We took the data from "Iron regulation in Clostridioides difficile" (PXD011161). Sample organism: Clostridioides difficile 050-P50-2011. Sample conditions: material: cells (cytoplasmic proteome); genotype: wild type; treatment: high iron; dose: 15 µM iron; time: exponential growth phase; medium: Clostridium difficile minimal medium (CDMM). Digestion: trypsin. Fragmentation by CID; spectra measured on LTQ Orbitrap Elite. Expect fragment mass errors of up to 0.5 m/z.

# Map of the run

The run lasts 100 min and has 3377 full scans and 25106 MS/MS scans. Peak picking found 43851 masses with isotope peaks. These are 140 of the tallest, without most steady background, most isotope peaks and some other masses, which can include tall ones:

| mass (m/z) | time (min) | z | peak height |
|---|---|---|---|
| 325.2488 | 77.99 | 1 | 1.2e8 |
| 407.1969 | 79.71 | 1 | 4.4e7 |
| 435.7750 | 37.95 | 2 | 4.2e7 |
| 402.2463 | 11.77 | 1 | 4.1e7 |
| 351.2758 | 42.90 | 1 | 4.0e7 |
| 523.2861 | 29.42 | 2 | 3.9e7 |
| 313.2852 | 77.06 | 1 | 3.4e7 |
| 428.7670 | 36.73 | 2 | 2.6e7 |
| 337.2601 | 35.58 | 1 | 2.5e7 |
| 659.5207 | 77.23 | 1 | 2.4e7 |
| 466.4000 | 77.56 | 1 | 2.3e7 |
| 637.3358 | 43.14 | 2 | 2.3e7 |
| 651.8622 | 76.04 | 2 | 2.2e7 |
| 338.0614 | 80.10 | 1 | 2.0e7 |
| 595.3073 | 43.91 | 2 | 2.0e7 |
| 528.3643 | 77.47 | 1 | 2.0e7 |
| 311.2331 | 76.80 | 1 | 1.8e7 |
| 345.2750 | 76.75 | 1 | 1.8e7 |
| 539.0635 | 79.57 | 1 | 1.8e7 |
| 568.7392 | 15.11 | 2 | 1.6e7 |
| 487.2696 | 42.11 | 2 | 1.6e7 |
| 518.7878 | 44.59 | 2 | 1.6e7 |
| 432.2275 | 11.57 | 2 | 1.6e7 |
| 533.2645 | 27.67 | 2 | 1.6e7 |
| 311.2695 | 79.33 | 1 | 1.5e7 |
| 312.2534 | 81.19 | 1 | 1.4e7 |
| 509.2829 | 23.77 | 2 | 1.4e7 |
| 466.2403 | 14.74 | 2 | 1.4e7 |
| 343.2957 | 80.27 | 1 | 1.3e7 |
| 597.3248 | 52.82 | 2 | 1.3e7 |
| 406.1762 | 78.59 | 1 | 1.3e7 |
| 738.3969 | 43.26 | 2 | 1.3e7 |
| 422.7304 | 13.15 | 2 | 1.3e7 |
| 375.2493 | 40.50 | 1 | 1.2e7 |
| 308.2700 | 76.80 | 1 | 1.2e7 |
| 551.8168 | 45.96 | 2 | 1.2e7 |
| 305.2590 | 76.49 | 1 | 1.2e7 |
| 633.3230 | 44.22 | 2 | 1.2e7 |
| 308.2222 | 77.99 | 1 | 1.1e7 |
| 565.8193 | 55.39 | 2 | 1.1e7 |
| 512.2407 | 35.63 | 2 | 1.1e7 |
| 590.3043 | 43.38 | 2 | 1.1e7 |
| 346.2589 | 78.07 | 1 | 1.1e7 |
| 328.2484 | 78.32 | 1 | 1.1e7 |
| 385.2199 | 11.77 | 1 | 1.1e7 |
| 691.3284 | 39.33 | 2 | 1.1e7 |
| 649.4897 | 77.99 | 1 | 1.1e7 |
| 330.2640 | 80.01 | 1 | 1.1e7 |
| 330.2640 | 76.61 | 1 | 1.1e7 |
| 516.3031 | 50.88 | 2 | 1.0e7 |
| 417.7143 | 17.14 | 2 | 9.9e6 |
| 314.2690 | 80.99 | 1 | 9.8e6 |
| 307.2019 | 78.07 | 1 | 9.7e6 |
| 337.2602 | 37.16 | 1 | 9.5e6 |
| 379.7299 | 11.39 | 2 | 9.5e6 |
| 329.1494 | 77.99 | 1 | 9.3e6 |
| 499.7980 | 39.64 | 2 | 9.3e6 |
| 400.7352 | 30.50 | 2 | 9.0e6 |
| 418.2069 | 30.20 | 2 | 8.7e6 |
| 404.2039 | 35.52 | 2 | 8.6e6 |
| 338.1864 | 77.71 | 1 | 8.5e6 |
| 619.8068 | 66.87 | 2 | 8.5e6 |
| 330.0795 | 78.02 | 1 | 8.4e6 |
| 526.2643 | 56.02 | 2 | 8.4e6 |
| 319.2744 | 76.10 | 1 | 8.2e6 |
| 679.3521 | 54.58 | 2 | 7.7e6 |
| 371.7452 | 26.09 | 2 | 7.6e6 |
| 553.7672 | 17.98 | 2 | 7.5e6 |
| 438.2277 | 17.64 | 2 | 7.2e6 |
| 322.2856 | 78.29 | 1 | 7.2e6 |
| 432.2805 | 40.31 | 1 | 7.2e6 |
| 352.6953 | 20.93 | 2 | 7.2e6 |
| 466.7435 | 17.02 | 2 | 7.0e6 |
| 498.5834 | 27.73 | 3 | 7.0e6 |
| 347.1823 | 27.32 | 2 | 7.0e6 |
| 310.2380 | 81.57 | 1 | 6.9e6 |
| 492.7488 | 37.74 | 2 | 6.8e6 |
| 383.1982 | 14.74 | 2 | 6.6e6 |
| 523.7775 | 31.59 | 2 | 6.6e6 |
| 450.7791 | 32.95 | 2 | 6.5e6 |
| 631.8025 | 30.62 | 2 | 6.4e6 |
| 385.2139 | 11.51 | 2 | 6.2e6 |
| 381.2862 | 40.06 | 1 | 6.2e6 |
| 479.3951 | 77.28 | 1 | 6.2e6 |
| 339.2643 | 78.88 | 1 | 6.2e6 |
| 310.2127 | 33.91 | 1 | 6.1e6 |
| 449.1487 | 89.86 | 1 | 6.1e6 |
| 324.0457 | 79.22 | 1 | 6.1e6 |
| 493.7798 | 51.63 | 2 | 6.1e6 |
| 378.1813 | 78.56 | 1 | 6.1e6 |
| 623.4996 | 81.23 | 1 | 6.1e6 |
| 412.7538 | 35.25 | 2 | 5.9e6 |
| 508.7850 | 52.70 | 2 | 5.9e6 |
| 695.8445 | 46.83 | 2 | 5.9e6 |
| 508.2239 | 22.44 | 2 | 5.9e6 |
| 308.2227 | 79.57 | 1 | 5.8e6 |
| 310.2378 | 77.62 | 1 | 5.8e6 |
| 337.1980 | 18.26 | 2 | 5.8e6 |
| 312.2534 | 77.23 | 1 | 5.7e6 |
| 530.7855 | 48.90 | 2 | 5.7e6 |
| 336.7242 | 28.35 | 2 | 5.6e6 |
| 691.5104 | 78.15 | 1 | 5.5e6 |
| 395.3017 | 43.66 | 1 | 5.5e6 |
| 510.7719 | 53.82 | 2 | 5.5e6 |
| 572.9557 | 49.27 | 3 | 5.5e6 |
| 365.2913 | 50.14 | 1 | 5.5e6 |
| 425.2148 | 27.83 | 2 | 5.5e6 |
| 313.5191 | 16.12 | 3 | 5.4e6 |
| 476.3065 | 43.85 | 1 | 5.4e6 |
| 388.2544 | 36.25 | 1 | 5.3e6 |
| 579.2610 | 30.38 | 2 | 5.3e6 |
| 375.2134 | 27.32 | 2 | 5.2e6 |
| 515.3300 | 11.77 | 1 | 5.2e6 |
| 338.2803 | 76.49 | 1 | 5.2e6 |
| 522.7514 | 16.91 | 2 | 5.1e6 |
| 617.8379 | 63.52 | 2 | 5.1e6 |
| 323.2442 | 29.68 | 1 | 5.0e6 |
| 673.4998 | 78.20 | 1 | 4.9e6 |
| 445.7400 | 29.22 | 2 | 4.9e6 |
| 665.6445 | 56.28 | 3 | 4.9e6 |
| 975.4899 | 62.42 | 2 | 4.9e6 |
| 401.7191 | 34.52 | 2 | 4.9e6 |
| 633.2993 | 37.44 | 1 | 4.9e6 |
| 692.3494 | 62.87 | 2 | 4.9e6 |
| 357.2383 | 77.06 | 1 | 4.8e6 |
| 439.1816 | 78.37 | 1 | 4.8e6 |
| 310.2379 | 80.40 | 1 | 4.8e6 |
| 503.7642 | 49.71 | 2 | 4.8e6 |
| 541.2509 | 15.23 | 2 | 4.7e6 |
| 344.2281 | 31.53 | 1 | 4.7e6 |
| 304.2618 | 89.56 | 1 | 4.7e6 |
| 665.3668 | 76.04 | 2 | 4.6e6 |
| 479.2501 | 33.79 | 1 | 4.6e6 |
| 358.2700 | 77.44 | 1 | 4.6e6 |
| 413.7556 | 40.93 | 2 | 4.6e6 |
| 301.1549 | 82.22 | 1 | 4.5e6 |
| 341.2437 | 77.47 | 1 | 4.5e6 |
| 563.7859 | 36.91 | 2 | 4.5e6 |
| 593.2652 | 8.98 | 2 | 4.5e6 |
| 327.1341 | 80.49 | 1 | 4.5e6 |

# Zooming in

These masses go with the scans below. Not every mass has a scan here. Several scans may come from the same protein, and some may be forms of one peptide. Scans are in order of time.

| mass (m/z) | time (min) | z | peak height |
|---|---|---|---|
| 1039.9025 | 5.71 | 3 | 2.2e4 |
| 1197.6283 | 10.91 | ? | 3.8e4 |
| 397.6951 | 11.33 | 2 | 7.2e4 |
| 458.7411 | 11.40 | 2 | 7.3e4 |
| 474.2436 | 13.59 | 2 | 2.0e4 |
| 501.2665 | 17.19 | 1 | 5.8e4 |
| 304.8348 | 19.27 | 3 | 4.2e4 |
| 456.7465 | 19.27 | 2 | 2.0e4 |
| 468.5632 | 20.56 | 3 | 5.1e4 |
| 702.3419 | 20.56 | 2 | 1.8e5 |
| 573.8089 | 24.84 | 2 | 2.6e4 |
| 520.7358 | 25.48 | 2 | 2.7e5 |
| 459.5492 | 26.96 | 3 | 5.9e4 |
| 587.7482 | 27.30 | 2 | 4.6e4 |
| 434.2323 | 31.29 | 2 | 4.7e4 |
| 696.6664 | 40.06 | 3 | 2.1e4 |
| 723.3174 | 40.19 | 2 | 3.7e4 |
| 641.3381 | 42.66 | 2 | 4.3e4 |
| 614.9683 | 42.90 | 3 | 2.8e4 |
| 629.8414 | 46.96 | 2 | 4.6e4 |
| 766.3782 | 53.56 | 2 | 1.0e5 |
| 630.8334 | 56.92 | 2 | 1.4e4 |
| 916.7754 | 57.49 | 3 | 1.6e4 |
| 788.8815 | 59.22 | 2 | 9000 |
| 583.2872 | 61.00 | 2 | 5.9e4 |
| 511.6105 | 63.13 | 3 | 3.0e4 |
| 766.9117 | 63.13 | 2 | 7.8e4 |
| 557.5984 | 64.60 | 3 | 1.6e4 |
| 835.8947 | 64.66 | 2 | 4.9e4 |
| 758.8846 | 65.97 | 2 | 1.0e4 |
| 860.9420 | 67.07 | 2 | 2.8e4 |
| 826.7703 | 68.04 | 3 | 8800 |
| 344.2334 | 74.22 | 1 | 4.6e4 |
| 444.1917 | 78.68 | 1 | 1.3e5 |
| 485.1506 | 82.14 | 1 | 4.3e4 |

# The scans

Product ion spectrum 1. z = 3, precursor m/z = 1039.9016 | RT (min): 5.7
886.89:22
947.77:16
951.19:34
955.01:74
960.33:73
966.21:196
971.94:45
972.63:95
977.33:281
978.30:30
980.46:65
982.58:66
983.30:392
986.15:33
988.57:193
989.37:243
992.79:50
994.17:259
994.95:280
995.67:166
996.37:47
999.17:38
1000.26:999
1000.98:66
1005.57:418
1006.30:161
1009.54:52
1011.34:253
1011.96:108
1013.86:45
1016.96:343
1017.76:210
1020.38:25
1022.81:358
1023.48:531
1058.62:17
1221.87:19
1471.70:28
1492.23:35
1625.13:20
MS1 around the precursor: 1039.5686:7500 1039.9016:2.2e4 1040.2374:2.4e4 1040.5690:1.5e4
Sequence: not identified

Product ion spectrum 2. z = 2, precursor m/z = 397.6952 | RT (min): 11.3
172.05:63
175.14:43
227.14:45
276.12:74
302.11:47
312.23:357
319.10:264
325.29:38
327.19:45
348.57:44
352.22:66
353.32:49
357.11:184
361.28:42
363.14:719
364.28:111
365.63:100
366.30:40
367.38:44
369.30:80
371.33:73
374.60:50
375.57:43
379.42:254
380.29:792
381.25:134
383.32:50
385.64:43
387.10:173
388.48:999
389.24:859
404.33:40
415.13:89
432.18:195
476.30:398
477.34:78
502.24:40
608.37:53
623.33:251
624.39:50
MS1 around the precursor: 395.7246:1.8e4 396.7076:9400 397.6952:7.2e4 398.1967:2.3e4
Sequence: GNM(ox)ISTR
Assignment confidence: near certain
Marked peaks:
172.05:63 <b2>
175.14:43 <y1>
227.14:45 <none>
276.12:74 <y2>
302.11:47 <b3-NH3>
312.23:357 <y5^2>
319.10:264 <b3>
325.29:38 <none>
327.19:45 <none>
348.57:44 <none>
352.22:66 <none>
353.32:49 <none>
357.11:184 <none>
361.28:42 <none>
363.14:719 <y3>
364.28:111 <y3 M+1>
365.63:100 <none>
366.30:40 <none>
367.38:44 <none>
369.30:80 <none>
371.33:73 <none>
374.60:50 <none>
375.57:43 <none>
379.42:254 <none>
380.29:792 <none>
381.25:134 <none>
383.32:50 <none>
385.64:43 <none>
387.10:173 <none>
388.48:999 <prec-H2O^2>
389.24:859 <none>
404.33:40 <none>
415.13:89 <b4-NH3>
432.18:195 <b4>
476.30:398 <y4>
477.34:78 <y4 M+1>
502.24:40 <b5-NH3>
608.37:53 <none>
623.33:251 <y5>
624.39:50 <y5 M+1>

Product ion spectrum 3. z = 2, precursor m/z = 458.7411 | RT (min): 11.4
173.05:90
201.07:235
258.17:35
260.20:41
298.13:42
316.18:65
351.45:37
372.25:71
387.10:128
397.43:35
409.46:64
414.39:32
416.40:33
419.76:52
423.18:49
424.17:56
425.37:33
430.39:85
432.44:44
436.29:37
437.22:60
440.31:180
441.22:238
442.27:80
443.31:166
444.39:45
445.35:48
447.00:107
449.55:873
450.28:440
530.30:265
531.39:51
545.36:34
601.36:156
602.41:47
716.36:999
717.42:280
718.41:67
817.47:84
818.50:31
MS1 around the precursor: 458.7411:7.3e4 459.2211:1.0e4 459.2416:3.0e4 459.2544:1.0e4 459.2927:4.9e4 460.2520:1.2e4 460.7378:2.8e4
Sequence: VTDASAPQK
Assignment confidence: near certain
Marked peaks:
173.05:90 <a2>
201.07:235 <b2>
258.17:35 <y2-NH3>
260.20:41 <none>
298.13:42 <b3-H2O>
316.18:65 <b3>
351.45:37 <none>
372.25:71 <y3>
387.10:128 <b4>
397.43:35 <none>
409.46:64 <none>
414.39:32 <none>
416.40:33 <none>
419.76:52 <none>
423.18:49 <none>
424.17:56 <none>
425.37:33 <none>
430.39:85 <none>
432.44:44 <none>
436.29:37 <none>
437.22:60 <none>
440.31:180 <none>
441.22:238 <none>
442.27:80 <none>
443.31:166 <y4>
444.39:45 <y4 M+1>
445.35:48 <none>
447.00:107 <none>
449.55:873 <prec-H2O^2>
450.28:440 <none>
530.30:265 <y5>
531.39:51 <y5 M+1>
545.36:34 <b6>
601.36:156 <y6>
602.41:47 <y6 M+1>
716.36:999 <y7>
717.42:280 <y7 M+1>
718.41:67 <none>
817.47:84 <y8>
818.50:31 <y8 M+1>

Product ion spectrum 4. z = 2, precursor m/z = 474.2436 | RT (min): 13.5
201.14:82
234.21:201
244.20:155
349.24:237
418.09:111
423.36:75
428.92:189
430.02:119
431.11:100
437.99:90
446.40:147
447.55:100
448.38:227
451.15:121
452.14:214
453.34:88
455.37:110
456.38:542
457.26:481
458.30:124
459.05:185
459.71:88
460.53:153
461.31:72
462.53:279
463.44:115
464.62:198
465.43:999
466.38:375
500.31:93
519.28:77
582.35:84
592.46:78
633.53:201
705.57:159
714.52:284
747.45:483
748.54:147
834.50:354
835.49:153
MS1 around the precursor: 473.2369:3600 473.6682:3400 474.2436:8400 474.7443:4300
Sequence: ISNNAVDSK
Assignment confidence: near certain
Marked peaks:
201.14:82 <b2>
234.21:201 <y2>
244.20:155 <none>
349.24:237 <y3>
418.09:111 <y8^2>
423.36:75 <none>
428.92:189 <none>
430.02:119 <none>
431.11:100 <none>
437.99:90 <none>
446.40:147 <none>
447.55:100 <none>
448.38:227 <y4>
451.15:121 <none>
452.14:214 <none>
453.34:88 <none>
455.37:110 <none>
456.38:542 <none>
457.26:481 <none>
458.30:124 <none>
459.05:185 <none>
459.71:88 <none>
460.53:153 <none>
461.31:72 <none>
462.53:279 <none>
463.44:115 <none>
464.62:198 <none>
465.43:999 <prec-H2O^2>
466.38:375 <none>
500.31:93 <b5>
519.28:77 <y5>
582.35:84 <b6-NH3>
592.46:78 <none>
633.53:201 <y6>
705.57:159 <none>
714.52:284 <b7>
747.45:483 <y7>
748.54:147 <y7 M+1>
834.50:354 <y8>
835.49:153 <y8 M+1>

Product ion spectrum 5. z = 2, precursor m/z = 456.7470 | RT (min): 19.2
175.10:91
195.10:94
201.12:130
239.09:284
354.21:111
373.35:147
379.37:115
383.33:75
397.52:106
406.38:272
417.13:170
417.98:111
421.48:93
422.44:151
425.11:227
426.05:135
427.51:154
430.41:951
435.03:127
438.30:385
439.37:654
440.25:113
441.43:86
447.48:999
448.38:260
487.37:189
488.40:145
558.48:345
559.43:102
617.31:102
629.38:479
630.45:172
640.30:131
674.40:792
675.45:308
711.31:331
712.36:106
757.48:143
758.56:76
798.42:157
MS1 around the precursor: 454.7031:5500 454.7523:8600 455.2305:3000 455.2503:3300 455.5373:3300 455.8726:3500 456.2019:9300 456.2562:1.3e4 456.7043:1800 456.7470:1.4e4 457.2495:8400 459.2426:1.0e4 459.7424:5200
Sequence: THGEILSR
Assignment confidence: near certain
Marked peaks:
175.10:91 <y1>
195.10:94 <none>
201.12:130 <none>
239.09:284 <b2>
354.21:111 <none>
373.35:147 <none>
379.37:115 <none>
383.33:75 <none>
397.52:106 <none>
406.38:272 <y7^2>
417.13:170 <none>
417.98:111 <none>
421.48:93 <none>
422.44:151 <none>
425.11:227 <b4>
426.05:135 <none>
427.51:154 <none>
430.41:951 <none>
435.03:127 <none>
438.30:385 <none>
439.37:654 <none>
440.25:113 <none>
441.43:86 <none>
447.48:999 <prec-H2O^2>
448.38:260 <none>
487.37:189 <none>
488.40:145 <none>
558.48:345 <none>
559.43:102 <none>
617.31:102 <y5>
629.38:479 <none>
630.45:172 <none>
640.30:131 <none>
674.40:792 <y6>
675.45:308 <y6 M+1>
711.31:331 <none>
712.36:106 <none>
757.48:143 <none>
758.56:76 <none>
798.42:157 <none>

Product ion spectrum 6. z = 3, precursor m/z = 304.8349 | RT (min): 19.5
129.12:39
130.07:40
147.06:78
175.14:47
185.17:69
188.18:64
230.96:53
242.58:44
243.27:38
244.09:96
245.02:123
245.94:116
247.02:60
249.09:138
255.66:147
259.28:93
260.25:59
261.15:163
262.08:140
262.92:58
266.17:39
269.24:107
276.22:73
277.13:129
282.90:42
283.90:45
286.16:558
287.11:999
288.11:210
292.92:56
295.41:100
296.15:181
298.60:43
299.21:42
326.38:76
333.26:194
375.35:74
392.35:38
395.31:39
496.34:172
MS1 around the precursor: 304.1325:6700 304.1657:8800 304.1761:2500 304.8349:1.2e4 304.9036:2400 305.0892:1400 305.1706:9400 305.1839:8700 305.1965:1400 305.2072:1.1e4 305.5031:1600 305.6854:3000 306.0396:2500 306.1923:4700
Sequence: THGEILSR
Assignment confidence: very likely
Marked peaks:
129.12:39 <none>
130.07:40 <none>
147.06:78 <none>
175.14:47 <y1>
185.17:69 <none>
188.18:64 <none>
230.96:53 <none>
242.58:44 <none>
243.27:38 <none>
244.09:96 <none>
245.02:123 <y4^2 or y2-NH3>
245.94:116 <none>
247.02:60 <none>
249.09:138 <none>
255.66:147 <none>
259.28:93 <none>
260.25:59 <none>
261.15:163 <none>
262.08:140 <none>
262.92:58 <none>
266.17:39 <none>
269.24:107 <none>
276.22:73 <none>
277.13:129 <none>
282.90:42 <none>
283.90:45 <none>
286.16:558 <none>
287.11:999 <none>
288.11:210 <none>
292.92:56 <none>
295.41:100 <none>
296.15:181 <b3>
298.60:43 <none>
299.21:42 <none>
326.38:76 <b6^2>
333.26:194 <none>
375.35:74 <y3>
392.35:38 <none>
395.31:39 <none>
496.34:172 <none>

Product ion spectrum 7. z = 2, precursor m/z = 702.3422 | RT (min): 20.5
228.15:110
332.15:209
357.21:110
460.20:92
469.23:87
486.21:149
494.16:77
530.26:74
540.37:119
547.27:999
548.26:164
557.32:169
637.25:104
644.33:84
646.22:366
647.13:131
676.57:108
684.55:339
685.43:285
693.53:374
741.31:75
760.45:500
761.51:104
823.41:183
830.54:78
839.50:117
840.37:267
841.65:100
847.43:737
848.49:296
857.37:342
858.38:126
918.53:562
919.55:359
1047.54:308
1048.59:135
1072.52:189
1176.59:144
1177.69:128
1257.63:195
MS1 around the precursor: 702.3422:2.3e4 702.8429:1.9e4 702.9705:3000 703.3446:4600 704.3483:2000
Sequence: LNEEASNVSQGQK
Assignment confidence: near certain
Marked peaks:
228.15:110 <b2>
332.15:209 <y3>
357.21:110 <b3>
460.20:92 <y4>
469.23:87 <b4-NH3>
486.21:149 <b4>
494.16:77 <none>
530.26:74 <y5-NH3>
540.37:119 <b5-NH3>
547.27:999 <y5>
548.26:164 <y5 M+1>
557.32:169 <b5>
637.25:104 <none>
644.33:84 <b6>
646.22:366 <y6 or y12^2>
647.13:131 <none>
676.57:108 <none>
684.55:339 <none>
685.43:285 <none>
693.53:374 <prec-H2O^2>
741.31:75 <b7-NH3>
760.45:500 <y7>
761.51:104 <y7 M+1>
823.41:183 <none>
830.54:78 <y8-NH3>
839.50:117 <b8-H2O>
840.37:267 <b8-NH3>
841.65:100 <none>
847.43:737 <y8>
848.49:296 <y8 M+1>
857.37:342 <b8>
858.38:126 <b8 M+1>
918.53:562 <y9>
919.55:359 <y9 M+1>
1047.54:308 <y10>
1048.59:135 <y10 M+1>
1072.52:189 <b10>
1176.59:144 <y11>
1177.69:128 <y11 M+1>
1257.63:195 <b12>

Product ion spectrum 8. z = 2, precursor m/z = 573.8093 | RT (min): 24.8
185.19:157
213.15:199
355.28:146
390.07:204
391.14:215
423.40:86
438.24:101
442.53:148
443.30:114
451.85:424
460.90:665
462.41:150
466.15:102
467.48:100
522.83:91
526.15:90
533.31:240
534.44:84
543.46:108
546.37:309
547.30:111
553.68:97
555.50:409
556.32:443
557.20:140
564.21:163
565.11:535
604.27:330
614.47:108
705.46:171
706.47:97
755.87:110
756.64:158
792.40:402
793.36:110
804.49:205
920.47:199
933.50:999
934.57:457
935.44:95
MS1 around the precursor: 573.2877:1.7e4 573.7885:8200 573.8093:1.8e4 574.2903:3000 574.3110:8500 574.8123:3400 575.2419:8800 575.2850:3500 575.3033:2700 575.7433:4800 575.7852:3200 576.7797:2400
Sequence: LLQSTAAASER
Assignment confidence: near certain
Marked peaks:
185.19:157 <none>
213.15:199 <none>
355.28:146 <b3>
390.07:204 <none>
391.14:215 <y3>
423.40:86 <none>
438.24:101 <none>
442.53:148 <b4>
443.30:114 <none>
451.85:424 <none>
460.90:665 <y9^2>
462.41:150 <y4>
466.15:102 <none>
467.48:100 <none>
522.83:91 <none>
526.15:90 <none>
533.31:240 <y5>
534.44:84 <y5 M+1>
543.46:108 <b5>
546.37:309 <none>
547.30:111 <none>
553.68:97 <none>
555.50:409 <none>
556.32:443 <none>
557.20:140 <none>
564.21:163 <none>
565.11:535 <prec-H2O^2>
604.27:330 <y6>
614.47:108 <b6>
705.46:171 <y7>
706.47:97 <y7 M+1>
755.87:110 <none>
756.64:158 <b8>
792.40:402 <y8>
793.36:110 <y8 M+1>
804.49:205 <none>
920.47:199 <y9>
933.50:999 <none>
934.57:457 <none>
935.44:95 <none>

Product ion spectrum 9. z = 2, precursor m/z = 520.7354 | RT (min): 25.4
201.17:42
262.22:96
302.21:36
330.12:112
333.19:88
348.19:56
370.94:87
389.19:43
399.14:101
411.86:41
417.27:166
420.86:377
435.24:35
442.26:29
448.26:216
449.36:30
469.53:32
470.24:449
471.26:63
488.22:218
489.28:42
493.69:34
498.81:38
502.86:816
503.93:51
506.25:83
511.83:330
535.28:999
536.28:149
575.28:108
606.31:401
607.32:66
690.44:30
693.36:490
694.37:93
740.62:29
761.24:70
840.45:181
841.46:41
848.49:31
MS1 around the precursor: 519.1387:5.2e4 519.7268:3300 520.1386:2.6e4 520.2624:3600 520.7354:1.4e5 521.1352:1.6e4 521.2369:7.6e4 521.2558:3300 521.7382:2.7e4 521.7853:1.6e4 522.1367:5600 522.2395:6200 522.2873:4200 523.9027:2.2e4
Sequence: EAFSASDASR
Assignment confidence: near certain
Marked peaks:
201.17:42 <b2>
262.22:96 <y2>
302.21:36 <none>
330.12:112 <b3-H2O>
333.19:88 <y3>
348.19:56 <b3>
370.94:87 <none>
389.19:43 <none>
399.14:101 <none>
411.86:41 <none>
417.27:166 <b4-H2O>
420.86:377 <y8^2>
435.24:35 <b4>
442.26:29 <none>
448.26:216 <y4>
449.36:30 <y4 M+1>
469.53:32 <none>
470.24:449 <none>
471.26:63 <none>
488.22:218 <b5-H2O>
489.28:42 <none>
493.69:34 <none>
498.81:38 <none>
502.86:816 <none>
503.93:51 <none>
506.25:83 <b5>
511.83:330 <prec-H2O^2>
535.28:999 <y5>
536.28:149 <y5 M+1>
575.28:108 <b6-H2O>
606.31:401 <y6>
607.32:66 <y6 M+1>
690.44:30 <b7-H2O>
693.36:490 <y7>
694.37:93 <y7 M+1>
740.62:29 <none>
761.24:70 <b8-H2O>
840.45:181 <y8>
841.46:41 <y8 M+1>
848.49:31 <b9-H2O>

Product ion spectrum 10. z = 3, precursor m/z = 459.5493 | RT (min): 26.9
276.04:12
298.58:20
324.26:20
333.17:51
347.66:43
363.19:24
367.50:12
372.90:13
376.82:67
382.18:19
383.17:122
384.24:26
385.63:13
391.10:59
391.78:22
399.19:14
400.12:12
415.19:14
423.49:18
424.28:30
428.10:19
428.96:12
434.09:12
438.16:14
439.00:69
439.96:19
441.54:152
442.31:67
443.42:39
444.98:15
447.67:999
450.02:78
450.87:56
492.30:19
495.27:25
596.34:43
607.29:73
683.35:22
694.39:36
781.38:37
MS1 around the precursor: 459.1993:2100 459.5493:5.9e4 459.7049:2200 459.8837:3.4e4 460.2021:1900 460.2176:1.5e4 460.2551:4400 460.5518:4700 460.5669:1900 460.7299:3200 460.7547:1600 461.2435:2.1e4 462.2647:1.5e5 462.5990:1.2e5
Sequence: FHPITSSDESEK
Assignment confidence: near certain
Marked peaks:
276.04:12 <none>
298.58:20 <none>
324.26:20 <none>
333.17:51 <none>
347.66:43 <y6^2>
363.19:24 <y3>
367.50:12 <none>
372.90:13 <none>
376.82:67 <none>
382.18:19 <none>
383.17:122 <none>
384.24:26 <none>
385.63:13 <none>
391.10:59 <y7^2>
391.78:22 <none>
399.19:14 <none>
400.12:12 <none>
415.19:14 <none>
423.49:18 <none>
424.28:30 <none>
428.10:19 <none>
428.96:12 <none>
434.09:12 <none>
438.16:14 <none>
439.00:69 <none>
439.96:19 <none>
441.54:152 <y8^2>
442.31:67 <none>
443.42:39 <none>
444.98:15 <none>
447.67:999 <none>
450.02:78 <none>
450.87:56 <none>
492.30:19 <none>
495.27:25 <b4>
596.34:43 <b5>
607.29:73 <y5>
683.35:22 <b6>
694.39:36 <y6>
781.38:37 <y7>

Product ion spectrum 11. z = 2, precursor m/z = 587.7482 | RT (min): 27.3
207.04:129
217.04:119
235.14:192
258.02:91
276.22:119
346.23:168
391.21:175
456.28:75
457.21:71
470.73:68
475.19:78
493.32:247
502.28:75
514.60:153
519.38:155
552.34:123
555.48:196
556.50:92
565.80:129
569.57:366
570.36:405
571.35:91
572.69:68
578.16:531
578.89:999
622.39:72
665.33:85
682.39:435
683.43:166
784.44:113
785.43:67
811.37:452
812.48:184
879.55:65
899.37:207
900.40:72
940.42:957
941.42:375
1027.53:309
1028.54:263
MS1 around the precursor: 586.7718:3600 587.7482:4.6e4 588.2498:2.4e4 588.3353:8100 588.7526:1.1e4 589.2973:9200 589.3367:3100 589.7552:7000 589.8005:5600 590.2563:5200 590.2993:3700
Sequence: FSEEYQDEK
Assignment confidence: near certain
Marked peaks:
207.04:129 <a2>
217.04:119 <b2-H2O>
235.14:192 <b2>
258.02:91 <none>
276.22:119 <y2>
346.23:168 <b3-H2O>
391.21:175 <y3>
456.28:75 <none>
457.21:71 <none>
470.73:68 <y7^2>
475.19:78 <b4-H2O>
493.32:247 <b4>
502.28:75 <y4-NH3>
514.60:153 <y8^2>
519.38:155 <y4>
552.34:123 <none>
555.48:196 <none>
556.50:92 <none>
565.80:129 <none>
569.57:366 <none>
570.36:405 <none>
571.35:91 <none>
572.69:68 <none>
578.16:531 <none>
578.89:999 <prec-H2O^2>
622.39:72 <none>
665.33:85 <y5-NH3>
682.39:435 <y5>
683.43:166 <y5 M+1>
784.44:113 <b6>
785.43:67 <b6 M+1>
811.37:452 <y6>
812.48:184 <y6 M+1>
879.55:65 <none>
899.37:207 <b7>
900.40:72 <b7 M+1>
940.42:957 <y7>
941.42:375 <y7 M+1>
1027.53:309 <y8>
1028.54:263 <none>

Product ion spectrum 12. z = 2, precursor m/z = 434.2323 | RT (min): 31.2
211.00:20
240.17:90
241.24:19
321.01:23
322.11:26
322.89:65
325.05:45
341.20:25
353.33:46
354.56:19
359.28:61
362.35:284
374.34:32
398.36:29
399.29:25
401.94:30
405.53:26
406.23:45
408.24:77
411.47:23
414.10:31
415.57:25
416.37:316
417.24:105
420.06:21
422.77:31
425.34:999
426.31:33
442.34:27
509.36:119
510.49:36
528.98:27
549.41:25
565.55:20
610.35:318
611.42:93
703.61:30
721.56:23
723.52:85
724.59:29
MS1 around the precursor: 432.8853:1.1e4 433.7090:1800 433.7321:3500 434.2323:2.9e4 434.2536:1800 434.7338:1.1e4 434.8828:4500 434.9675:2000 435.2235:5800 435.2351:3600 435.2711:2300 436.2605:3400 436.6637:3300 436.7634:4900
Sequence: GSLTTGGFK
Assignment confidence: near certain
Marked peaks:
211.00:20 <none>
240.17:90 <b3-H2O>
241.24:19 <none>
321.01:23 <none>
322.11:26 <none>
322.89:65 <none>
325.05:45 <none>
341.20:25 <b4-H2O>
353.33:46 <none>
354.56:19 <none>
359.28:61 <b4>
362.35:284 <y7^2>
374.34:32 <none>
398.36:29 <none>
399.29:25 <none>
401.94:30 <none>
405.53:26 <none>
406.23:45 <none>
408.24:77 <y4>
411.47:23 <none>
414.10:31 <none>
415.57:25 <none>
416.37:316 <none>
417.24:105 <none>
420.06:21 <none>
422.77:31 <none>
425.34:999 <prec-H2O^2>
426.31:33 <none>
442.34:27 <b5-H2O>
509.36:119 <y5>
510.49:36 <y5 M+1>
528.98:27 <none>
549.41:25 <none>
565.55:20 <none>
610.35:318 <y6>
611.42:93 <y6 M+1>
703.61:30 <none>
721.56:23 <b8>
723.52:85 <y7>
724.59:29 <y7 M+1>

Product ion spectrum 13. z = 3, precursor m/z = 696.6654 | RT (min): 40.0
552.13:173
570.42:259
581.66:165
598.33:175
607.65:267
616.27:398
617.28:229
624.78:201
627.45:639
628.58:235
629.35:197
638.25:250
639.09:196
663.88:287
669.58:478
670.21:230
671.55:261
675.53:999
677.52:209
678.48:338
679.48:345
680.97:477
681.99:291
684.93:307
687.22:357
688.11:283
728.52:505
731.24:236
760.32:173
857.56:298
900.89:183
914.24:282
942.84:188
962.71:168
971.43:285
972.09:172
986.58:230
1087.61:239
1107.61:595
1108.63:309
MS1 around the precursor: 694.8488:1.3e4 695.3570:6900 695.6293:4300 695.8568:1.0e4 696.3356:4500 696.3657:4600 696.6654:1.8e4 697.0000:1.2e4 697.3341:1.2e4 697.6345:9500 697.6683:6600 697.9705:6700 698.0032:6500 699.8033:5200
Sequence: M(ox)GGGGNQHVFTEETGPAIAAK
Assignment confidence: near certain
Marked peaks:
552.13:173 <b11^2>
570.42:259 <y6>
581.66:165 <none>
598.33:175 <none>
607.65:267 <none>
616.27:398 <b12^2>
617.28:229 <none>
624.78:201 <none>
627.45:639 <y7>
628.58:235 <y7 M+1>
629.35:197 <none>
638.25:250 <none>
639.09:196 <none>
663.88:287 <none>
669.58:478 <none>
670.21:230 <none>
671.55:261 <none>
675.53:999 <none>
677.52:209 <none>
678.48:338 <none>
679.48:345 <none>
680.97:477 <b13^2>
681.99:291 <none>
684.93:307 <none>
687.22:357 <none>
688.11:283 <none>
728.52:505 <y8>
731.24:236 <b14^2>
760.32:173 <none>
857.56:298 <y9>
900.89:183 <none>
914.24:282 <y18^2>
942.84:188 <y19^2>
962.71:168 <none>
971.43:285 <b20^2 or y20^2>
972.09:172 <none>
986.58:230 <y10>
1087.61:239 <y11>
1107.61:595 <none>
1108.63:309 <none>

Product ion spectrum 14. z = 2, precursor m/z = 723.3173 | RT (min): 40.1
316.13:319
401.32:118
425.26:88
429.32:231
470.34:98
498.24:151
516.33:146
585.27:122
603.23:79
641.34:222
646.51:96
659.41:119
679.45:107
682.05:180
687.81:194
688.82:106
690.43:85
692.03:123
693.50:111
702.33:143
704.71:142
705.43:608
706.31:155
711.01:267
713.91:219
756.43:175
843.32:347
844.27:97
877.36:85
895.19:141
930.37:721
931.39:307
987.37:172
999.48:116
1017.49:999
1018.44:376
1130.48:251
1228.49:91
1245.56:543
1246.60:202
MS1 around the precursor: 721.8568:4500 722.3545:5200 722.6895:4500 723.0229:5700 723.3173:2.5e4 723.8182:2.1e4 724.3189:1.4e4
Sequence: SIDLSSSDSEYDK
Assignment confidence: near certain
Marked peaks:
316.13:319 <b3>
401.32:118 <a4>
425.26:88 <y3>
429.32:231 <b4>
470.34:98 <none>
498.24:151 <b5-H2O>
516.33:146 <b5>
585.27:122 <b6-H2O>
603.23:79 <b6>
641.34:222 <y5>
646.51:96 <none>
659.41:119 <none>
679.45:107 <none>
682.05:180 <none>
687.81:194 <none>
688.82:106 <none>
690.43:85 <b7>
692.03:123 <none>
693.50:111 <none>
702.33:143 <none>
704.71:142 <none>
705.43:608 <none>
706.31:155 <none>
711.01:267 <none>
713.91:219 <none>
756.43:175 <y6>
843.32:347 <y7>
844.27:97 <y7 M+1>
877.36:85 <none>
895.19:141 <none>
930.37:721 <y8>
931.39:307 <y8 M+1>
987.37:172 <none>
999.48:116 <y9-H2O>
1017.49:999 <y9>
1018.44:376 <y9 M+1>
1130.48:251 <y10>
1228.49:91 <y11-NH3>
1245.56:543 <y11>
1246.60:202 <y11 M+1>

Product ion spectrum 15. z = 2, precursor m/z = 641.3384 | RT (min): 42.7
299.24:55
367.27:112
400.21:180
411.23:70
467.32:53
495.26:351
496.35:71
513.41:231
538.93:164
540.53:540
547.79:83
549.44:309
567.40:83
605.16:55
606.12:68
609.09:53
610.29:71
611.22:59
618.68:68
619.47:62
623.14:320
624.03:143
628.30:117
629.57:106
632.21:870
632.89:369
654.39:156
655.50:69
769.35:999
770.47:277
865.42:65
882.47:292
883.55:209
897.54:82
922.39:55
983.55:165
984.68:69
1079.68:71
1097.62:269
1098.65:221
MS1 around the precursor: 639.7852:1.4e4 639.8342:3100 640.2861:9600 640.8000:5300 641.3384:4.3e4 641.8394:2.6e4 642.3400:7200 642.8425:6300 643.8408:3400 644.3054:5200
Sequence: AINTLDSTVGYK
Assignment confidence: near certain
Marked peaks:
299.24:55 <b3>
367.27:112 <y3>
400.21:180 <b4>
411.23:70 <none>
467.32:53 <none>
495.26:351 <b5-H2O>
496.35:71 <none>
513.41:231 <b5>
538.93:164 <none>
540.53:540 <y10-H2O^2>
547.79:83 <none>
549.44:309 <y10^2>
567.40:83 <y5>
605.16:55 <none>
606.12:68 <y11^2>
609.09:53 <none>
610.29:71 <b6-H2O>
611.22:59 <none>
618.68:68 <none>
619.47:62 <none>
623.14:320 <none>
624.03:143 <none>
628.30:117 <b6>
629.57:106 <none>
632.21:870 <prec-H2O^2>
632.89:369 <none>
654.39:156 <y6>
655.50:69 <y6 M+1>
769.35:999 <y7>
770.47:277 <y7 M+1>
865.42:65 <y8-NH3>
882.47:292 <y8>
883.55:209 <y8 M+1>
897.54:82 <b9-H2O>
922.39:55 <none>
983.55:165 <y9>
984.68:69 <y9 M+1>
1079.68:71 <y10-H2O>
1097.62:269 <y10>
1098.65:221 <y10 M+1>

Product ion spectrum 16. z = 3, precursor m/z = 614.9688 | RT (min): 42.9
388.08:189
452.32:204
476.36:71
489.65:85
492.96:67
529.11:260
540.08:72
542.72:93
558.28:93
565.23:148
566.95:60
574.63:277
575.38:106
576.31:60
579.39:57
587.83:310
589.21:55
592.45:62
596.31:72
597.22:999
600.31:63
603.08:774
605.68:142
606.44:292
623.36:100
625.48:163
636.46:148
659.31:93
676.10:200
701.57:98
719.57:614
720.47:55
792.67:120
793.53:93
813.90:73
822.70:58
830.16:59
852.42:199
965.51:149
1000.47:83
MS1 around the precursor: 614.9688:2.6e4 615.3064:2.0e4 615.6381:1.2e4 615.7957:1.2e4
Sequence: EEM(ox)STTGIGEGVAIPHAK
Assignment confidence: near certain
Marked peaks:
388.08:189 <b3-H2O>
452.32:204 <y4>
476.36:71 <none>
489.65:85 <y10^2>
492.96:67 <none>
529.11:260 <y16^3>
540.08:72 <none>
542.72:93 <none>
558.28:93 <none>
565.23:148 <y5>
566.95:60 <none>
574.63:277 <none>
575.38:106 <none>
576.31:60 <none>
579.39:57 <none>
587.83:310 <none>
589.21:55 <none>
592.45:62 <none>
596.31:72 <none>
597.22:999 <none>
600.31:63 <none>
603.08:774 <none>
605.68:142 <none>
606.44:292 <none>
623.36:100 <none>
625.48:163 <y13^2>
636.46:148 <y6>
659.31:93 <none>
676.10:200 <y14^2>
701.57:98 <none>
719.57:614 <y15^2>
720.47:55 <none>
792.67:120 <y8>
793.53:93 <none>
813.90:73 <none>
822.70:58 <none>
830.16:59 <none>
852.42:199 <none>
965.51:149 <none>
1000.47:83 <none>

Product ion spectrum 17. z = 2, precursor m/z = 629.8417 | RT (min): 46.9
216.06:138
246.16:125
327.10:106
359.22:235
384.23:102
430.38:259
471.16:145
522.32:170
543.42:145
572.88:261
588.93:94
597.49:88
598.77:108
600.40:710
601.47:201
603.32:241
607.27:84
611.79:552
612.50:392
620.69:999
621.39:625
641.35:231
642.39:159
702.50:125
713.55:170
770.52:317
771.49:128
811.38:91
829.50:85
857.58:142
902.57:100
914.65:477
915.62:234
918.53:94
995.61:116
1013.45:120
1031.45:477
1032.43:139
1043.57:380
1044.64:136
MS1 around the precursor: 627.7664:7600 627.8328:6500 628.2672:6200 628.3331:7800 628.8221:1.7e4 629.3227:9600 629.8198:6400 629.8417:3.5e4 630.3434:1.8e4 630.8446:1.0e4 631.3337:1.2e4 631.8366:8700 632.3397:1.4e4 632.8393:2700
Sequence: NTEGSGLGLAIAR
Assignment confidence: near certain
Marked peaks:
216.06:138 <b2>
246.16:125 <y2>
327.10:106 <b3-H2O>
359.22:235 <y3>
384.23:102 <b4-H2O>
430.38:259 <y4>
471.16:145 <b5-H2O>
522.32:170 <y11^2>
543.42:145 <y5>
572.88:261 <y12^2>
588.93:94 <none>
597.49:88 <none>
598.77:108 <none>
600.40:710 <y6>
601.47:201 <y6 M+1>
603.32:241 <none>
607.27:84 <none>
611.79:552 <none>
612.50:392 <none>
620.69:999 <prec-H2O^2>
621.39:625 <none>
641.35:231 <b7-H2O>
642.39:159 <none>
702.50:125 <none>
713.55:170 <y7>
770.52:317 <y8>
771.49:128 <y8 M+1>
811.38:91 <b9-H2O>
829.50:85 <b9>
857.58:142 <y9>
902.57:100 <none>
914.65:477 <y10>
915.62:234 <y10 M+1>
918.53:94 <none>
995.61:116 <b11-H2O>
1013.45:120 <b11>
1031.45:477 <none>
1032.43:139 <none>
1043.57:380 <y11>
1044.64:136 <y11 M+1>

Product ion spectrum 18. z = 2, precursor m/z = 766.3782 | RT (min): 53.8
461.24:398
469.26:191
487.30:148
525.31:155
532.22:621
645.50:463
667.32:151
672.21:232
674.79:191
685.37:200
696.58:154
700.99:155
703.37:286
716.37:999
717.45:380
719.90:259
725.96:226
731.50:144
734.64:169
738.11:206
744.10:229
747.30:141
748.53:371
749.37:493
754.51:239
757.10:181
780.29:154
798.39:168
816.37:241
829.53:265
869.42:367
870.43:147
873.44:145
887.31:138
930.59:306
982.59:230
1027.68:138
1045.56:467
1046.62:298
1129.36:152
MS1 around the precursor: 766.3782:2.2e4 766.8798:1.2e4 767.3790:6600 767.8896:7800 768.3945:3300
Sequence: EEDIDTIALANAEK
Assignment confidence: near certain
Marked peaks:
461.24:398 <y4>
469.26:191 <b4-H2O>
487.30:148 <b4>
525.31:155 <none>
532.22:621 <y5>
645.50:463 <y6>
667.32:151 <none>
672.21:232 <none>
674.79:191 <none>
685.37:200 <b6-H2O>
696.58:154 <none>
700.99:155 <none>
703.37:286 <b6>
716.37:999 <y7>
717.45:380 <y7 M+1>
719.90:259 <none>
725.96:226 <none>
731.50:144 <none>
734.64:169 <none>
738.11:206 <none>
744.10:229 <none>
747.30:141 <none>
748.53:371 <none>
749.37:493 <none>
754.51:239 <none>
757.10:181 <none>
780.29:154 <none>
798.39:168 <b7-H2O>
816.37:241 <b7>
829.53:265 <y8>
869.42:367 <b8-H2O>
870.43:147 <b8-H2O M+1>
873.44:145 <none>
887.31:138 <b8>
930.59:306 <y9>
982.59:230 <none>
1027.68:138 <none>
1045.56:467 <y10>
1046.62:298 <y10 M+1>
1129.36:152 <none>

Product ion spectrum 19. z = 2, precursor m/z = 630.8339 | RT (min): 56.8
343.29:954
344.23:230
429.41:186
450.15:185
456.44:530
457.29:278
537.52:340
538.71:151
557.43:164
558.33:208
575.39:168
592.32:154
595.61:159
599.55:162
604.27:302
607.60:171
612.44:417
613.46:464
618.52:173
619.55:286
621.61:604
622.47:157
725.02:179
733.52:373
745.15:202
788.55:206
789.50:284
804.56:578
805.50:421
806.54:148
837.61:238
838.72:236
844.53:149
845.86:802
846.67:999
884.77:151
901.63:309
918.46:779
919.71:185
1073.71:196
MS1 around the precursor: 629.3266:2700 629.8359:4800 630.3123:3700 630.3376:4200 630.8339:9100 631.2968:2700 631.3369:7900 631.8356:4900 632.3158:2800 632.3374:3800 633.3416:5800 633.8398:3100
Sequence: IDDIANYIPAR
Assignment confidence: near certain
Marked peaks:
343.29:954 <y3>
344.23:230 <b3>
429.41:186 <a4>
450.15:185 <none>
456.44:530 <y4>
457.29:278 <b4>
537.52:340 <none>
538.71:151 <none>
557.43:164 <none>
558.33:208 <none>
575.39:168 <none>
592.32:154 <none>
595.61:159 <none>
599.55:162 <none>
604.27:302 <none>
607.60:171 <none>
612.44:417 <none>
613.46:464 <none>
618.52:173 <none>
619.55:286 <y5>
621.61:604 <prec-H2O^2>
622.47:157 <none>
725.02:179 <none>
733.52:373 <y6>
745.15:202 <none>
788.55:206 <b7-NH3>
789.50:284 <none>
804.56:578 <y7>
805.50:421 <none>
806.54:148 <none>
837.61:238 <none>
838.72:236 <none>
844.53:149 <none>
845.86:802 <none>
846.67:999 <none>
884.77:151 <none>
901.63:309 <none>
918.46:779 <b8>
919.71:185 <none>
1073.71:196 <none>

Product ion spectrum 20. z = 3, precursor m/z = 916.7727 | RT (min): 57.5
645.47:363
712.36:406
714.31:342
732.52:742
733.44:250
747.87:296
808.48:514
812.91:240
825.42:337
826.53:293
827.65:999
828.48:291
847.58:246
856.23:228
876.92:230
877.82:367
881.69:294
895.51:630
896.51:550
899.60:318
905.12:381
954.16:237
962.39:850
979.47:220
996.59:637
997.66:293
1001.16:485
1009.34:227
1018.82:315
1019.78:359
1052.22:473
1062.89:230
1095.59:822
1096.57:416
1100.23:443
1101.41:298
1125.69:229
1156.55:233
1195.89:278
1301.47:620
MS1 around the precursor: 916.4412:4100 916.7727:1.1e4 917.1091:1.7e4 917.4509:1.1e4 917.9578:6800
Sequence: YQQEYLGNVN(deam)GQVEETYSGQTIVK
Assignment confidence: likely
Alternatives: YQQEYLGN(deam)VNGQVEETYSGQTIVK (long shot); YQQEYLGNVNGQ(deam)VEETYSGQTIVK (long shot)
The fragments leave the site open.
Marked peaks, taking the likeliest candidate:
645.47:363 <y6>
712.36:406 <b5>
714.31:342 <none>
732.52:742 <y7>
733.44:250 <y7 M+1>
747.87:296 <b13^2>
808.48:514 <none>
812.91:240 <none>
825.42:337 <b6>
826.53:293 <none>
827.65:999 <y15^2>
828.48:291 <none>
847.58:246 <none>
856.23:228 <none>
876.92:230 <b15^2 or y16^2>
877.82:367 <none>
881.69:294 <none>
895.51:630 <y8>
896.51:550 <none>
899.60:318 <none>
905.12:381 <none>
954.16:237 <none>
962.39:850 <y18^2>
979.47:220 <b8-NH3>
996.59:637 <y9>
997.66:293 <y9 M+1>
1001.16:485 <none>
1009.34:227 <b17^2>
1018.82:315 <none>
1019.78:359 <none>
1052.22:473 <none>
1062.89:230 <none>
1095.59:822 <b9>
1096.57:416 <b9 M+1>
1100.23:443 <none>
1101.41:298 <none>
1125.69:229 <y10>
1156.55:233 <none>
1195.89:278 <b21^2>
1301.47:620 <b23^2>

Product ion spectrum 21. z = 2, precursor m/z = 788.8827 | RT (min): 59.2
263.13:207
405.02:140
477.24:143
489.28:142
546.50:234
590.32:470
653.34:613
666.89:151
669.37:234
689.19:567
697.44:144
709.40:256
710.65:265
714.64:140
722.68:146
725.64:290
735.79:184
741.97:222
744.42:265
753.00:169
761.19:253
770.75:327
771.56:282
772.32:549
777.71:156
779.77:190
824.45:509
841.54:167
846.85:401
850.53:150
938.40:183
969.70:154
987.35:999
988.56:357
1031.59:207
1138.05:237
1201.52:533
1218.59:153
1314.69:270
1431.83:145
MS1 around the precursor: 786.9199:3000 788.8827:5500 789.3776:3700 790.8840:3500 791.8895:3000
Sequence: VYIDVYDYGENVK
Assignment confidence: near certain
Marked peaks:
263.13:207 <b2>
405.02:140 <none>
477.24:143 <none>
489.28:142 <y4>
546.50:234 <y5>
590.32:470 <b5>
653.34:613 <none>
666.89:151 <none>
669.37:234 <none>
689.19:567 <none>
697.44:144 <none>
709.40:256 <y6>
710.65:265 <none>
714.64:140 <none>
722.68:146 <none>
725.64:290 <none>
735.79:184 <none>
741.97:222 <none>
744.42:265 <none>
753.00:169 <none>
761.19:253 <none>
770.75:327 <none>
771.56:282 <none>
772.32:549 <none>
777.71:156 <none>
779.77:190 <prec-H2O^2>
824.45:509 <y7>
841.54:167 <none>
846.85:401 <none>
850.53:150 <b7-H2O>
938.40:183 <none>
969.70:154 <none>
987.35:999 <y8>
988.56:357 <none>
1031.59:207 <b8>
1138.05:237 <none>
1201.52:533 <y10>
1218.59:153 <none>
1314.69:270 <y11>
1431.83:145 <none>

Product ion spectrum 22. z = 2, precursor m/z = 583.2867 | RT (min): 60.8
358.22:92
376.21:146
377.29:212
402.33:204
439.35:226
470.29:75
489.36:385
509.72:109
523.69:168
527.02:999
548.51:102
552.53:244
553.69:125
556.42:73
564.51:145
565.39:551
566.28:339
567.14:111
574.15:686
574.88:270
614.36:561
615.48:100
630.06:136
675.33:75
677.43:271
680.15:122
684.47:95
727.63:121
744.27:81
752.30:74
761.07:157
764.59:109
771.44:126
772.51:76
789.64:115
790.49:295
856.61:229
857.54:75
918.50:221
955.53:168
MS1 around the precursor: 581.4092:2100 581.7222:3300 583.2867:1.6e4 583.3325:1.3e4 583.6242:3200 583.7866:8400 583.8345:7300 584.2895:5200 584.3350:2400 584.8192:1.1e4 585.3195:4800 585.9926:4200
Sequence: none found

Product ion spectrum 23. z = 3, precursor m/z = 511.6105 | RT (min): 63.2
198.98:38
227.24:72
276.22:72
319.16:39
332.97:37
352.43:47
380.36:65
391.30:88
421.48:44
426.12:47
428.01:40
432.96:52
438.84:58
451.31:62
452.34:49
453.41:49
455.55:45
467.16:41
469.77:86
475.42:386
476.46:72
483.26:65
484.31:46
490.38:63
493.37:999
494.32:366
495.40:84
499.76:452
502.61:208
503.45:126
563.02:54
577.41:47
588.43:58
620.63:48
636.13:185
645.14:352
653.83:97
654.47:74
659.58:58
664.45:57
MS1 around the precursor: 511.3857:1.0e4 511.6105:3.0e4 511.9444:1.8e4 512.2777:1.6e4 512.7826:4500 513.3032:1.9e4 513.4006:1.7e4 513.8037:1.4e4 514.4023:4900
Sequence: ILILDEATSSVDTR
Assignment confidence: near certain
Marked peaks:
198.98:38 <none>
227.24:72 <b2>
276.22:72 <y2>
319.16:39 <none>
332.97:37 <none>
352.43:47 <none>
380.36:65 <none>
391.30:88 <y3>
421.48:44 <none>
426.12:47 <none>
428.01:40 <none>
432.96:52 <none>
438.84:58 <none>
451.31:62 <none>
452.34:49 <none>
453.41:49 <b4>
455.55:45 <none>
467.16:41 <none>
469.77:86 <b9-H2O^2>
475.42:386 <none>
476.46:72 <none>
483.26:65 <none>
484.31:46 <none>
490.38:63 <y4>
493.37:999 <none>
494.32:366 <none>
495.40:84 <none>
499.76:452 <none>
502.61:208 <none>
503.45:126 <none>
563.02:54 <none>
577.41:47 <y5>
588.43:58 <none>
620.63:48 <none>
636.13:185 <none>
645.14:352 <y12-H2O^2>
653.83:97 <y12^2>
654.47:74 <none>
659.58:58 <none>
664.45:57 <y6>

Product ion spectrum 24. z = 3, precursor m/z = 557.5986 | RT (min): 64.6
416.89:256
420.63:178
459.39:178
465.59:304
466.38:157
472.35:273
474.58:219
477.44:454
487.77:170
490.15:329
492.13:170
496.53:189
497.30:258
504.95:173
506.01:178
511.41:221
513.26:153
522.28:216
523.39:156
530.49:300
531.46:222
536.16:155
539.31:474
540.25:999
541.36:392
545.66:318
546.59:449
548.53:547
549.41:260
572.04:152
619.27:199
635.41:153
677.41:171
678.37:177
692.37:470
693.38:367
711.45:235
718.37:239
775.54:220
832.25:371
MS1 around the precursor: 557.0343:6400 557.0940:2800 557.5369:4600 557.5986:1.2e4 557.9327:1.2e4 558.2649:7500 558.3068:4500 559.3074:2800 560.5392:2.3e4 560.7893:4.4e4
Sequence: IDFENVNFGYNPNK
Assignment confidence: near certain
Marked peaks:
416.89:256 <b7^2>
420.63:178 <none>
459.39:178 <none>
465.59:304 <none>
466.38:157 <none>
472.35:273 <y4>
474.58:219 <none>
477.44:454 <y8^2>
487.77:170 <none>
490.15:329 <b8^2>
492.13:170 <none>
496.53:189 <none>
497.30:258 <none>
504.95:173 <none>
506.01:178 <none>
511.41:221 <none>
513.26:153 <none>
522.28:216 <none>
523.39:156 <none>
530.49:300 <none>
531.46:222 <none>
536.16:155 <none>
539.31:474 <none>
540.25:999 <none>
541.36:392 <none>
545.66:318 <none>
546.59:449 <none>
548.53:547 <none>
549.41:260 <none>
572.04:152 <none>
619.27:199 <b5>
635.41:153 <y5>
677.41:171 <none>
678.37:177 <none>
692.37:470 <y6>
693.38:367 <none>
711.45:235 <none>
718.37:239 <b6>
775.54:220 <none>
832.25:371 <none>

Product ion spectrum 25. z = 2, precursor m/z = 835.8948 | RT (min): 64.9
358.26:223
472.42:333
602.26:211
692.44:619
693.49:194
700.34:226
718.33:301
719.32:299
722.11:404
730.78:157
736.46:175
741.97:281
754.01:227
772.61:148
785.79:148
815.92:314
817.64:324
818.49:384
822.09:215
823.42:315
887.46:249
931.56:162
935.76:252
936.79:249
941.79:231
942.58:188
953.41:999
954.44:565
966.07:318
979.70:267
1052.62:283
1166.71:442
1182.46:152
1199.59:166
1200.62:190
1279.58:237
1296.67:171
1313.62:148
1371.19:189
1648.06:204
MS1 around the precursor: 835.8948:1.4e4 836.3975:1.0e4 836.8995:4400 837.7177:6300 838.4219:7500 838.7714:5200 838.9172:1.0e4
The same neutral mass as scan 24, at another charge and at about the same time. Recurring here: that scan's b6, y4 and y6.
Sequence: IDFENVNFGYNPNK
Assignment confidence: near certain
Marked peaks:
358.26:223 <y3 or b3-H2O>
472.42:333 <y4>
602.26:211 <b5-NH3>
692.44:619 <y6>
693.49:194 <y6 M+1>
700.34:226 <b6-H2O>
718.33:301 <b6>
719.32:299 <none>
722.11:404 <y12^2>
730.78:157 <none>
736.46:175 <none>
741.97:281 <none>
754.01:227 <none>
772.61:148 <none>
785.79:148 <none>
815.92:314 <none>
817.64:324 <none>
818.49:384 <none>
822.09:215 <none>
823.42:315 <none>
887.46:249 <none>
931.56:162 <none>
935.76:252 <none>
936.79:249 <none>
941.79:231 <none>
942.58:188 <none>
953.41:999 <y8>
954.44:565 <y8 M+1>
966.07:318 <none>
979.70:267 <b8>
1052.62:283 <y9>
1166.71:442 <y10>
1182.46:152 <b10-NH3>
1199.59:166 <b10>
1200.62:190 <none>
1279.58:237 <none>
1296.67:171 <b11-NH3>
1313.62:148 <b11>
1371.19:189 <none>
1648.06:204 <none>

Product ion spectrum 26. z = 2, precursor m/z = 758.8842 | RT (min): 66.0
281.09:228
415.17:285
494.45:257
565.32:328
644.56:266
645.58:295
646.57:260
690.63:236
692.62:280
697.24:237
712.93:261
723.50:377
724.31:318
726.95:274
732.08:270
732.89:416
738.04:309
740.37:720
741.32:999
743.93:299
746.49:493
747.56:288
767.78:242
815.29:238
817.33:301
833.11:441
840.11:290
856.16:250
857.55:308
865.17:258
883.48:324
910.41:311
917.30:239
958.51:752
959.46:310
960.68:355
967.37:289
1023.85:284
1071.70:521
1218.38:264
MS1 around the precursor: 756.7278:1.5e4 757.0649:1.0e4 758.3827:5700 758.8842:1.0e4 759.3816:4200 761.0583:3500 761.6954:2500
Sequence: unknown

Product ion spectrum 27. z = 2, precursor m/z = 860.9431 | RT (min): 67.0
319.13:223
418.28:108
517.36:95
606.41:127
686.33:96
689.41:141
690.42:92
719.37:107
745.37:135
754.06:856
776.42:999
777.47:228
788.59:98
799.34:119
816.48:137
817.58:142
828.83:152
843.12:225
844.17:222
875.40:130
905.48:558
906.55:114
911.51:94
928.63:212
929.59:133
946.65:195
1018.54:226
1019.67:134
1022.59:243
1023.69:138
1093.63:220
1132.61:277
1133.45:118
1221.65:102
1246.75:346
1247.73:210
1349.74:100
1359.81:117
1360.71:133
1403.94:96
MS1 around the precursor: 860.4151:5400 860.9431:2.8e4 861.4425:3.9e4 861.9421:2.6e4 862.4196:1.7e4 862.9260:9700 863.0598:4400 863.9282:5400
Sequence: TLFLNNLESGDVVGDK
Assignment confidence: near certain
Marked peaks:
319.13:223 <y3>
418.28:108 <y4>
517.36:95 <y5>
606.41:127 <none>
686.33:96 <b6-NH3>
689.41:141 <y7>
690.42:92 <none>
719.37:107 <none>
745.37:135 <none>
754.06:856 <y14^2>
776.42:999 <y8>
777.47:228 <y8 M+1>
788.59:98 <a7>
799.34:119 <b7-NH3>
816.48:137 <b7>
817.58:142 <none>
828.83:152 <none>
843.12:225 <none>
844.17:222 <none>
875.40:130 <none>
905.48:558 <y9>
906.55:114 <y9 M+1>
911.51:94 <none>
928.63:212 <none>
929.59:133 <none>
946.65:195 <none>
1018.54:226 <y10>
1019.67:134 <y10 M+1>
1022.59:243 <none>
1023.69:138 <none>
1093.63:220 <none>
1132.61:277 <y11>
1133.45:118 <y11 M+1>
1221.65:102 <none>
1246.75:346 <y12>
1247.73:210 <y12 M+1>
1349.74:100 <none>
1359.81:117 <y13>
1360.71:133 <none>
1403.94:96 <none>

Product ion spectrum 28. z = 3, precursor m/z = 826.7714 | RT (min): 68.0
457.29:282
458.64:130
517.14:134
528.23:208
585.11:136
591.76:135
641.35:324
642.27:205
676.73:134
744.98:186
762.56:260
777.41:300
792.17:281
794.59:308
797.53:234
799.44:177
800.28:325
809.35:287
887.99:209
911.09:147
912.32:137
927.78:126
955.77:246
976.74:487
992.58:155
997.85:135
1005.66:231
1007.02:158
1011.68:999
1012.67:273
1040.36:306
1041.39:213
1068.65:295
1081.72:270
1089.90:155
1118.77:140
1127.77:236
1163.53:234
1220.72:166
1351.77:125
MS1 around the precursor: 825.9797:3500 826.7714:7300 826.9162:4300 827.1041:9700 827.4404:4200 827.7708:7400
Sequence: GHFGAGNILIM(ox)PAVEGTGVIAGGPAR
Assignment confidence: very likely
Marked peaks:
457.29:282 <y5>
458.64:130 <none>
517.14:134 <none>
528.23:208 <y6>
585.11:136 <none>
591.76:135 <none>
641.35:324 <y7 or b7>
642.27:205 <none>
676.73:134 <y15^2>
744.98:186 <none>
762.56:260 <b15^2>
777.41:300 <none>
792.17:281 <none>
794.59:308 <none>
797.53:234 <y9>
799.44:177 <none>
800.28:325 <none>
809.35:287 <none>
887.99:209 <none>
911.09:147 <none>
912.32:137 <none>
927.78:126 <none>
955.77:246 <y11>
976.74:487 <y20^2>
992.58:155 <none>
997.85:135 <none>
1005.66:231 <none>
1007.02:158 <none>
1011.68:999 <b21^2>
1012.67:273 <none>
1040.36:306 <b22^2>
1041.39:213 <none>
1068.65:295 <b23^2>
1081.72:270 <none>
1089.90:155 <none>
1118.77:140 <none>
1127.77:236 <b11>
1163.53:234 <none>
1220.72:166 <none>
1351.77:125 <y15>

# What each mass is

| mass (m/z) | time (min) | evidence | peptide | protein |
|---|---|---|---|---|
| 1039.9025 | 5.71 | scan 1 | unknown | - |
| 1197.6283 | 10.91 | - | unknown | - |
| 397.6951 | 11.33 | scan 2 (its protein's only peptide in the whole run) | GNM(ox)ISTR | Riboflavin transporter (A0A9P3YQ52) (rests on one peptide) |
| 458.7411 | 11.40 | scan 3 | VTDASAPQK | rpsL |
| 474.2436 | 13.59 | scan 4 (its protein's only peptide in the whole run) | ISNNAVDSK | Uncharacterized conserved protein (A0A9X8RJ92) (rests on one peptide) |
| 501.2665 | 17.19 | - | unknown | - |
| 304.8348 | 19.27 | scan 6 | THGEILSR | ABC transporter multidrug-family ATP-binding/permease (A0AB74R0Y3) |
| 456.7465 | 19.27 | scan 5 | THGEILSR | ABC transporter multidrug-family ATP-binding/permease (A0AB74R0Y3) |
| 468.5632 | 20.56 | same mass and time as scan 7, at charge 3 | LNEEASNVSQGQK | ABC transporter multidrug-family ATP-binding/permease (A0AB74R0Y3) |
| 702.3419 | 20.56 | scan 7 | LNEEASNVSQGQK | ABC transporter multidrug-family ATP-binding/permease (A0AB74R0Y3) |
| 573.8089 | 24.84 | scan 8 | LLQSTAAASER | ABC transporter multidrug-family ATP-binding/permease (A0AB74R0Y3) |
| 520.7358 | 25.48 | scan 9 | EAFSASDASR | Na+/H+ antiporter NhaC family protein (A0A9P4D924) |
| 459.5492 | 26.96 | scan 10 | FHPITSSDESEK | Magnesium transport protein MgtC (A0A9X8RME9) |
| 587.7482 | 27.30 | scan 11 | FSEEYQDEK | PTS sugar transporter subunit IIA (A0A9P3WQY4) |
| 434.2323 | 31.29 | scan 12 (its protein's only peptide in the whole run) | GSLTTGGFK | Glycosyl transferase (A0A9P3YNQ7) (rests on one peptide) |
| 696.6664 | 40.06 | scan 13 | M(ox)GGGGNQHVFTEETGPAIAAK | prdB |
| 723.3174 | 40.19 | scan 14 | SIDLSSSDSEYDK | histidine kinase (A0AB74Q9S7) |
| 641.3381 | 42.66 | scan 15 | AINTLDSTVGYK | cbiB |
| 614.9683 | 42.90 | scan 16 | EEM(ox)STTGIGEGVAIPHAK | PTS sugar transporter subunit IIA (A0A9P3WQY4) |
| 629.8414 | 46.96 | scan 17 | NTEGSGLGLAIAR | histidine kinase (A0AB74Q9S7) |
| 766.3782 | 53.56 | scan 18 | EEDIDTIALANAEK | Na+/H+ antiporter NhaC family protein (A0A9P4D924) |
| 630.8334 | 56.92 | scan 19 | IDDIANYIPAR | cbiB |
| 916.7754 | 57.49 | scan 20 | YQQEYLGNVN(deam)GQVEETYSGQTIVK (site uncertain) | ABC transporter multidrug-family ATP-binding/permease (A0AB74R0Y3) |
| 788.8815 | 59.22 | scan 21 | VYIDVYDYGENVK | histidine kinase (A0AB74Q9S7) |
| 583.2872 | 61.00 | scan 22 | unknown | - |
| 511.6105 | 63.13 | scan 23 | ILILDEATSSVDTR | ABC transporter multidrug-family ATP-binding/permease (A0AB74R0Y3) |
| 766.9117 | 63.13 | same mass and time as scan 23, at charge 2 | ILILDEATSSVDTR | ABC transporter multidrug-family ATP-binding/permease (A0AB74R0Y3) |
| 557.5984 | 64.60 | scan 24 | IDFENVNFGYNPNK | ABC transporter multidrug-family ATP-binding/permease (A0AB74R0Y3) |
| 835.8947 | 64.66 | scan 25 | IDFENVNFGYNPNK | ABC transporter multidrug-family ATP-binding/permease (A0AB74R0Y3) |
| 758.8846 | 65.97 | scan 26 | unknown | - |
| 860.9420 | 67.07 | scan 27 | TLFLNNLESGDVVGDK | Magnesium transport protein MgtC (A0A9X8RME9) |
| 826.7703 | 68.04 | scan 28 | GHFGAGNILIM(ox)PAVEGTGVIAGGPAR | rpsE |
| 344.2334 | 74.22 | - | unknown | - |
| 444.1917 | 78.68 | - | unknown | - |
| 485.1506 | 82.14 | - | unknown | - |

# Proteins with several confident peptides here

- Scans 5, 6, 7, 8, 20, 23, 24 and 25: 6 peptides of ABC transporter multidrug-family ATP-binding/permease (SAMEA1402366_01021, A0AB74R0Y3). These scans cover residues 144-151, 219-242, 331-341, 368-381, 498-510 and 525-538 of its 610 residues.
- Scans 9 and 18: 2 peptides of Na+/H+ antiporter NhaC family protein (KRQ00_001146, A0A9P4D924). These scans cover residues 26-39 and 348-357 of its 576 residues.
- Scans 10 and 27: 2 peptides of Magnesium transport protein MgtC (sapB_3, A0A9X8RME9). These scans cover residues 132-143 and 171-186 of its 225 residues.
- Scans 11 and 16: 2 peptides of PTS sugar transporter subunit IIA (KRQ00_000419, A0A9P3WQY4). These scans cover residues 52-69 and 154-162 of its 639 residues.
- Scans 14, 17 and 21: 3 peptides of histidine kinase (phoR_2, A0AB74Q9S7). These scans cover residues 93-105, 596-608 and 638-650 of its 686 residues.
- Scans 15 and 19: 2 peptides of Cobalamin biosynthesis protein CobD (cbiB, A0AB74QG69). These scans cover residues 175-186 and 200-210 of its 323 residues.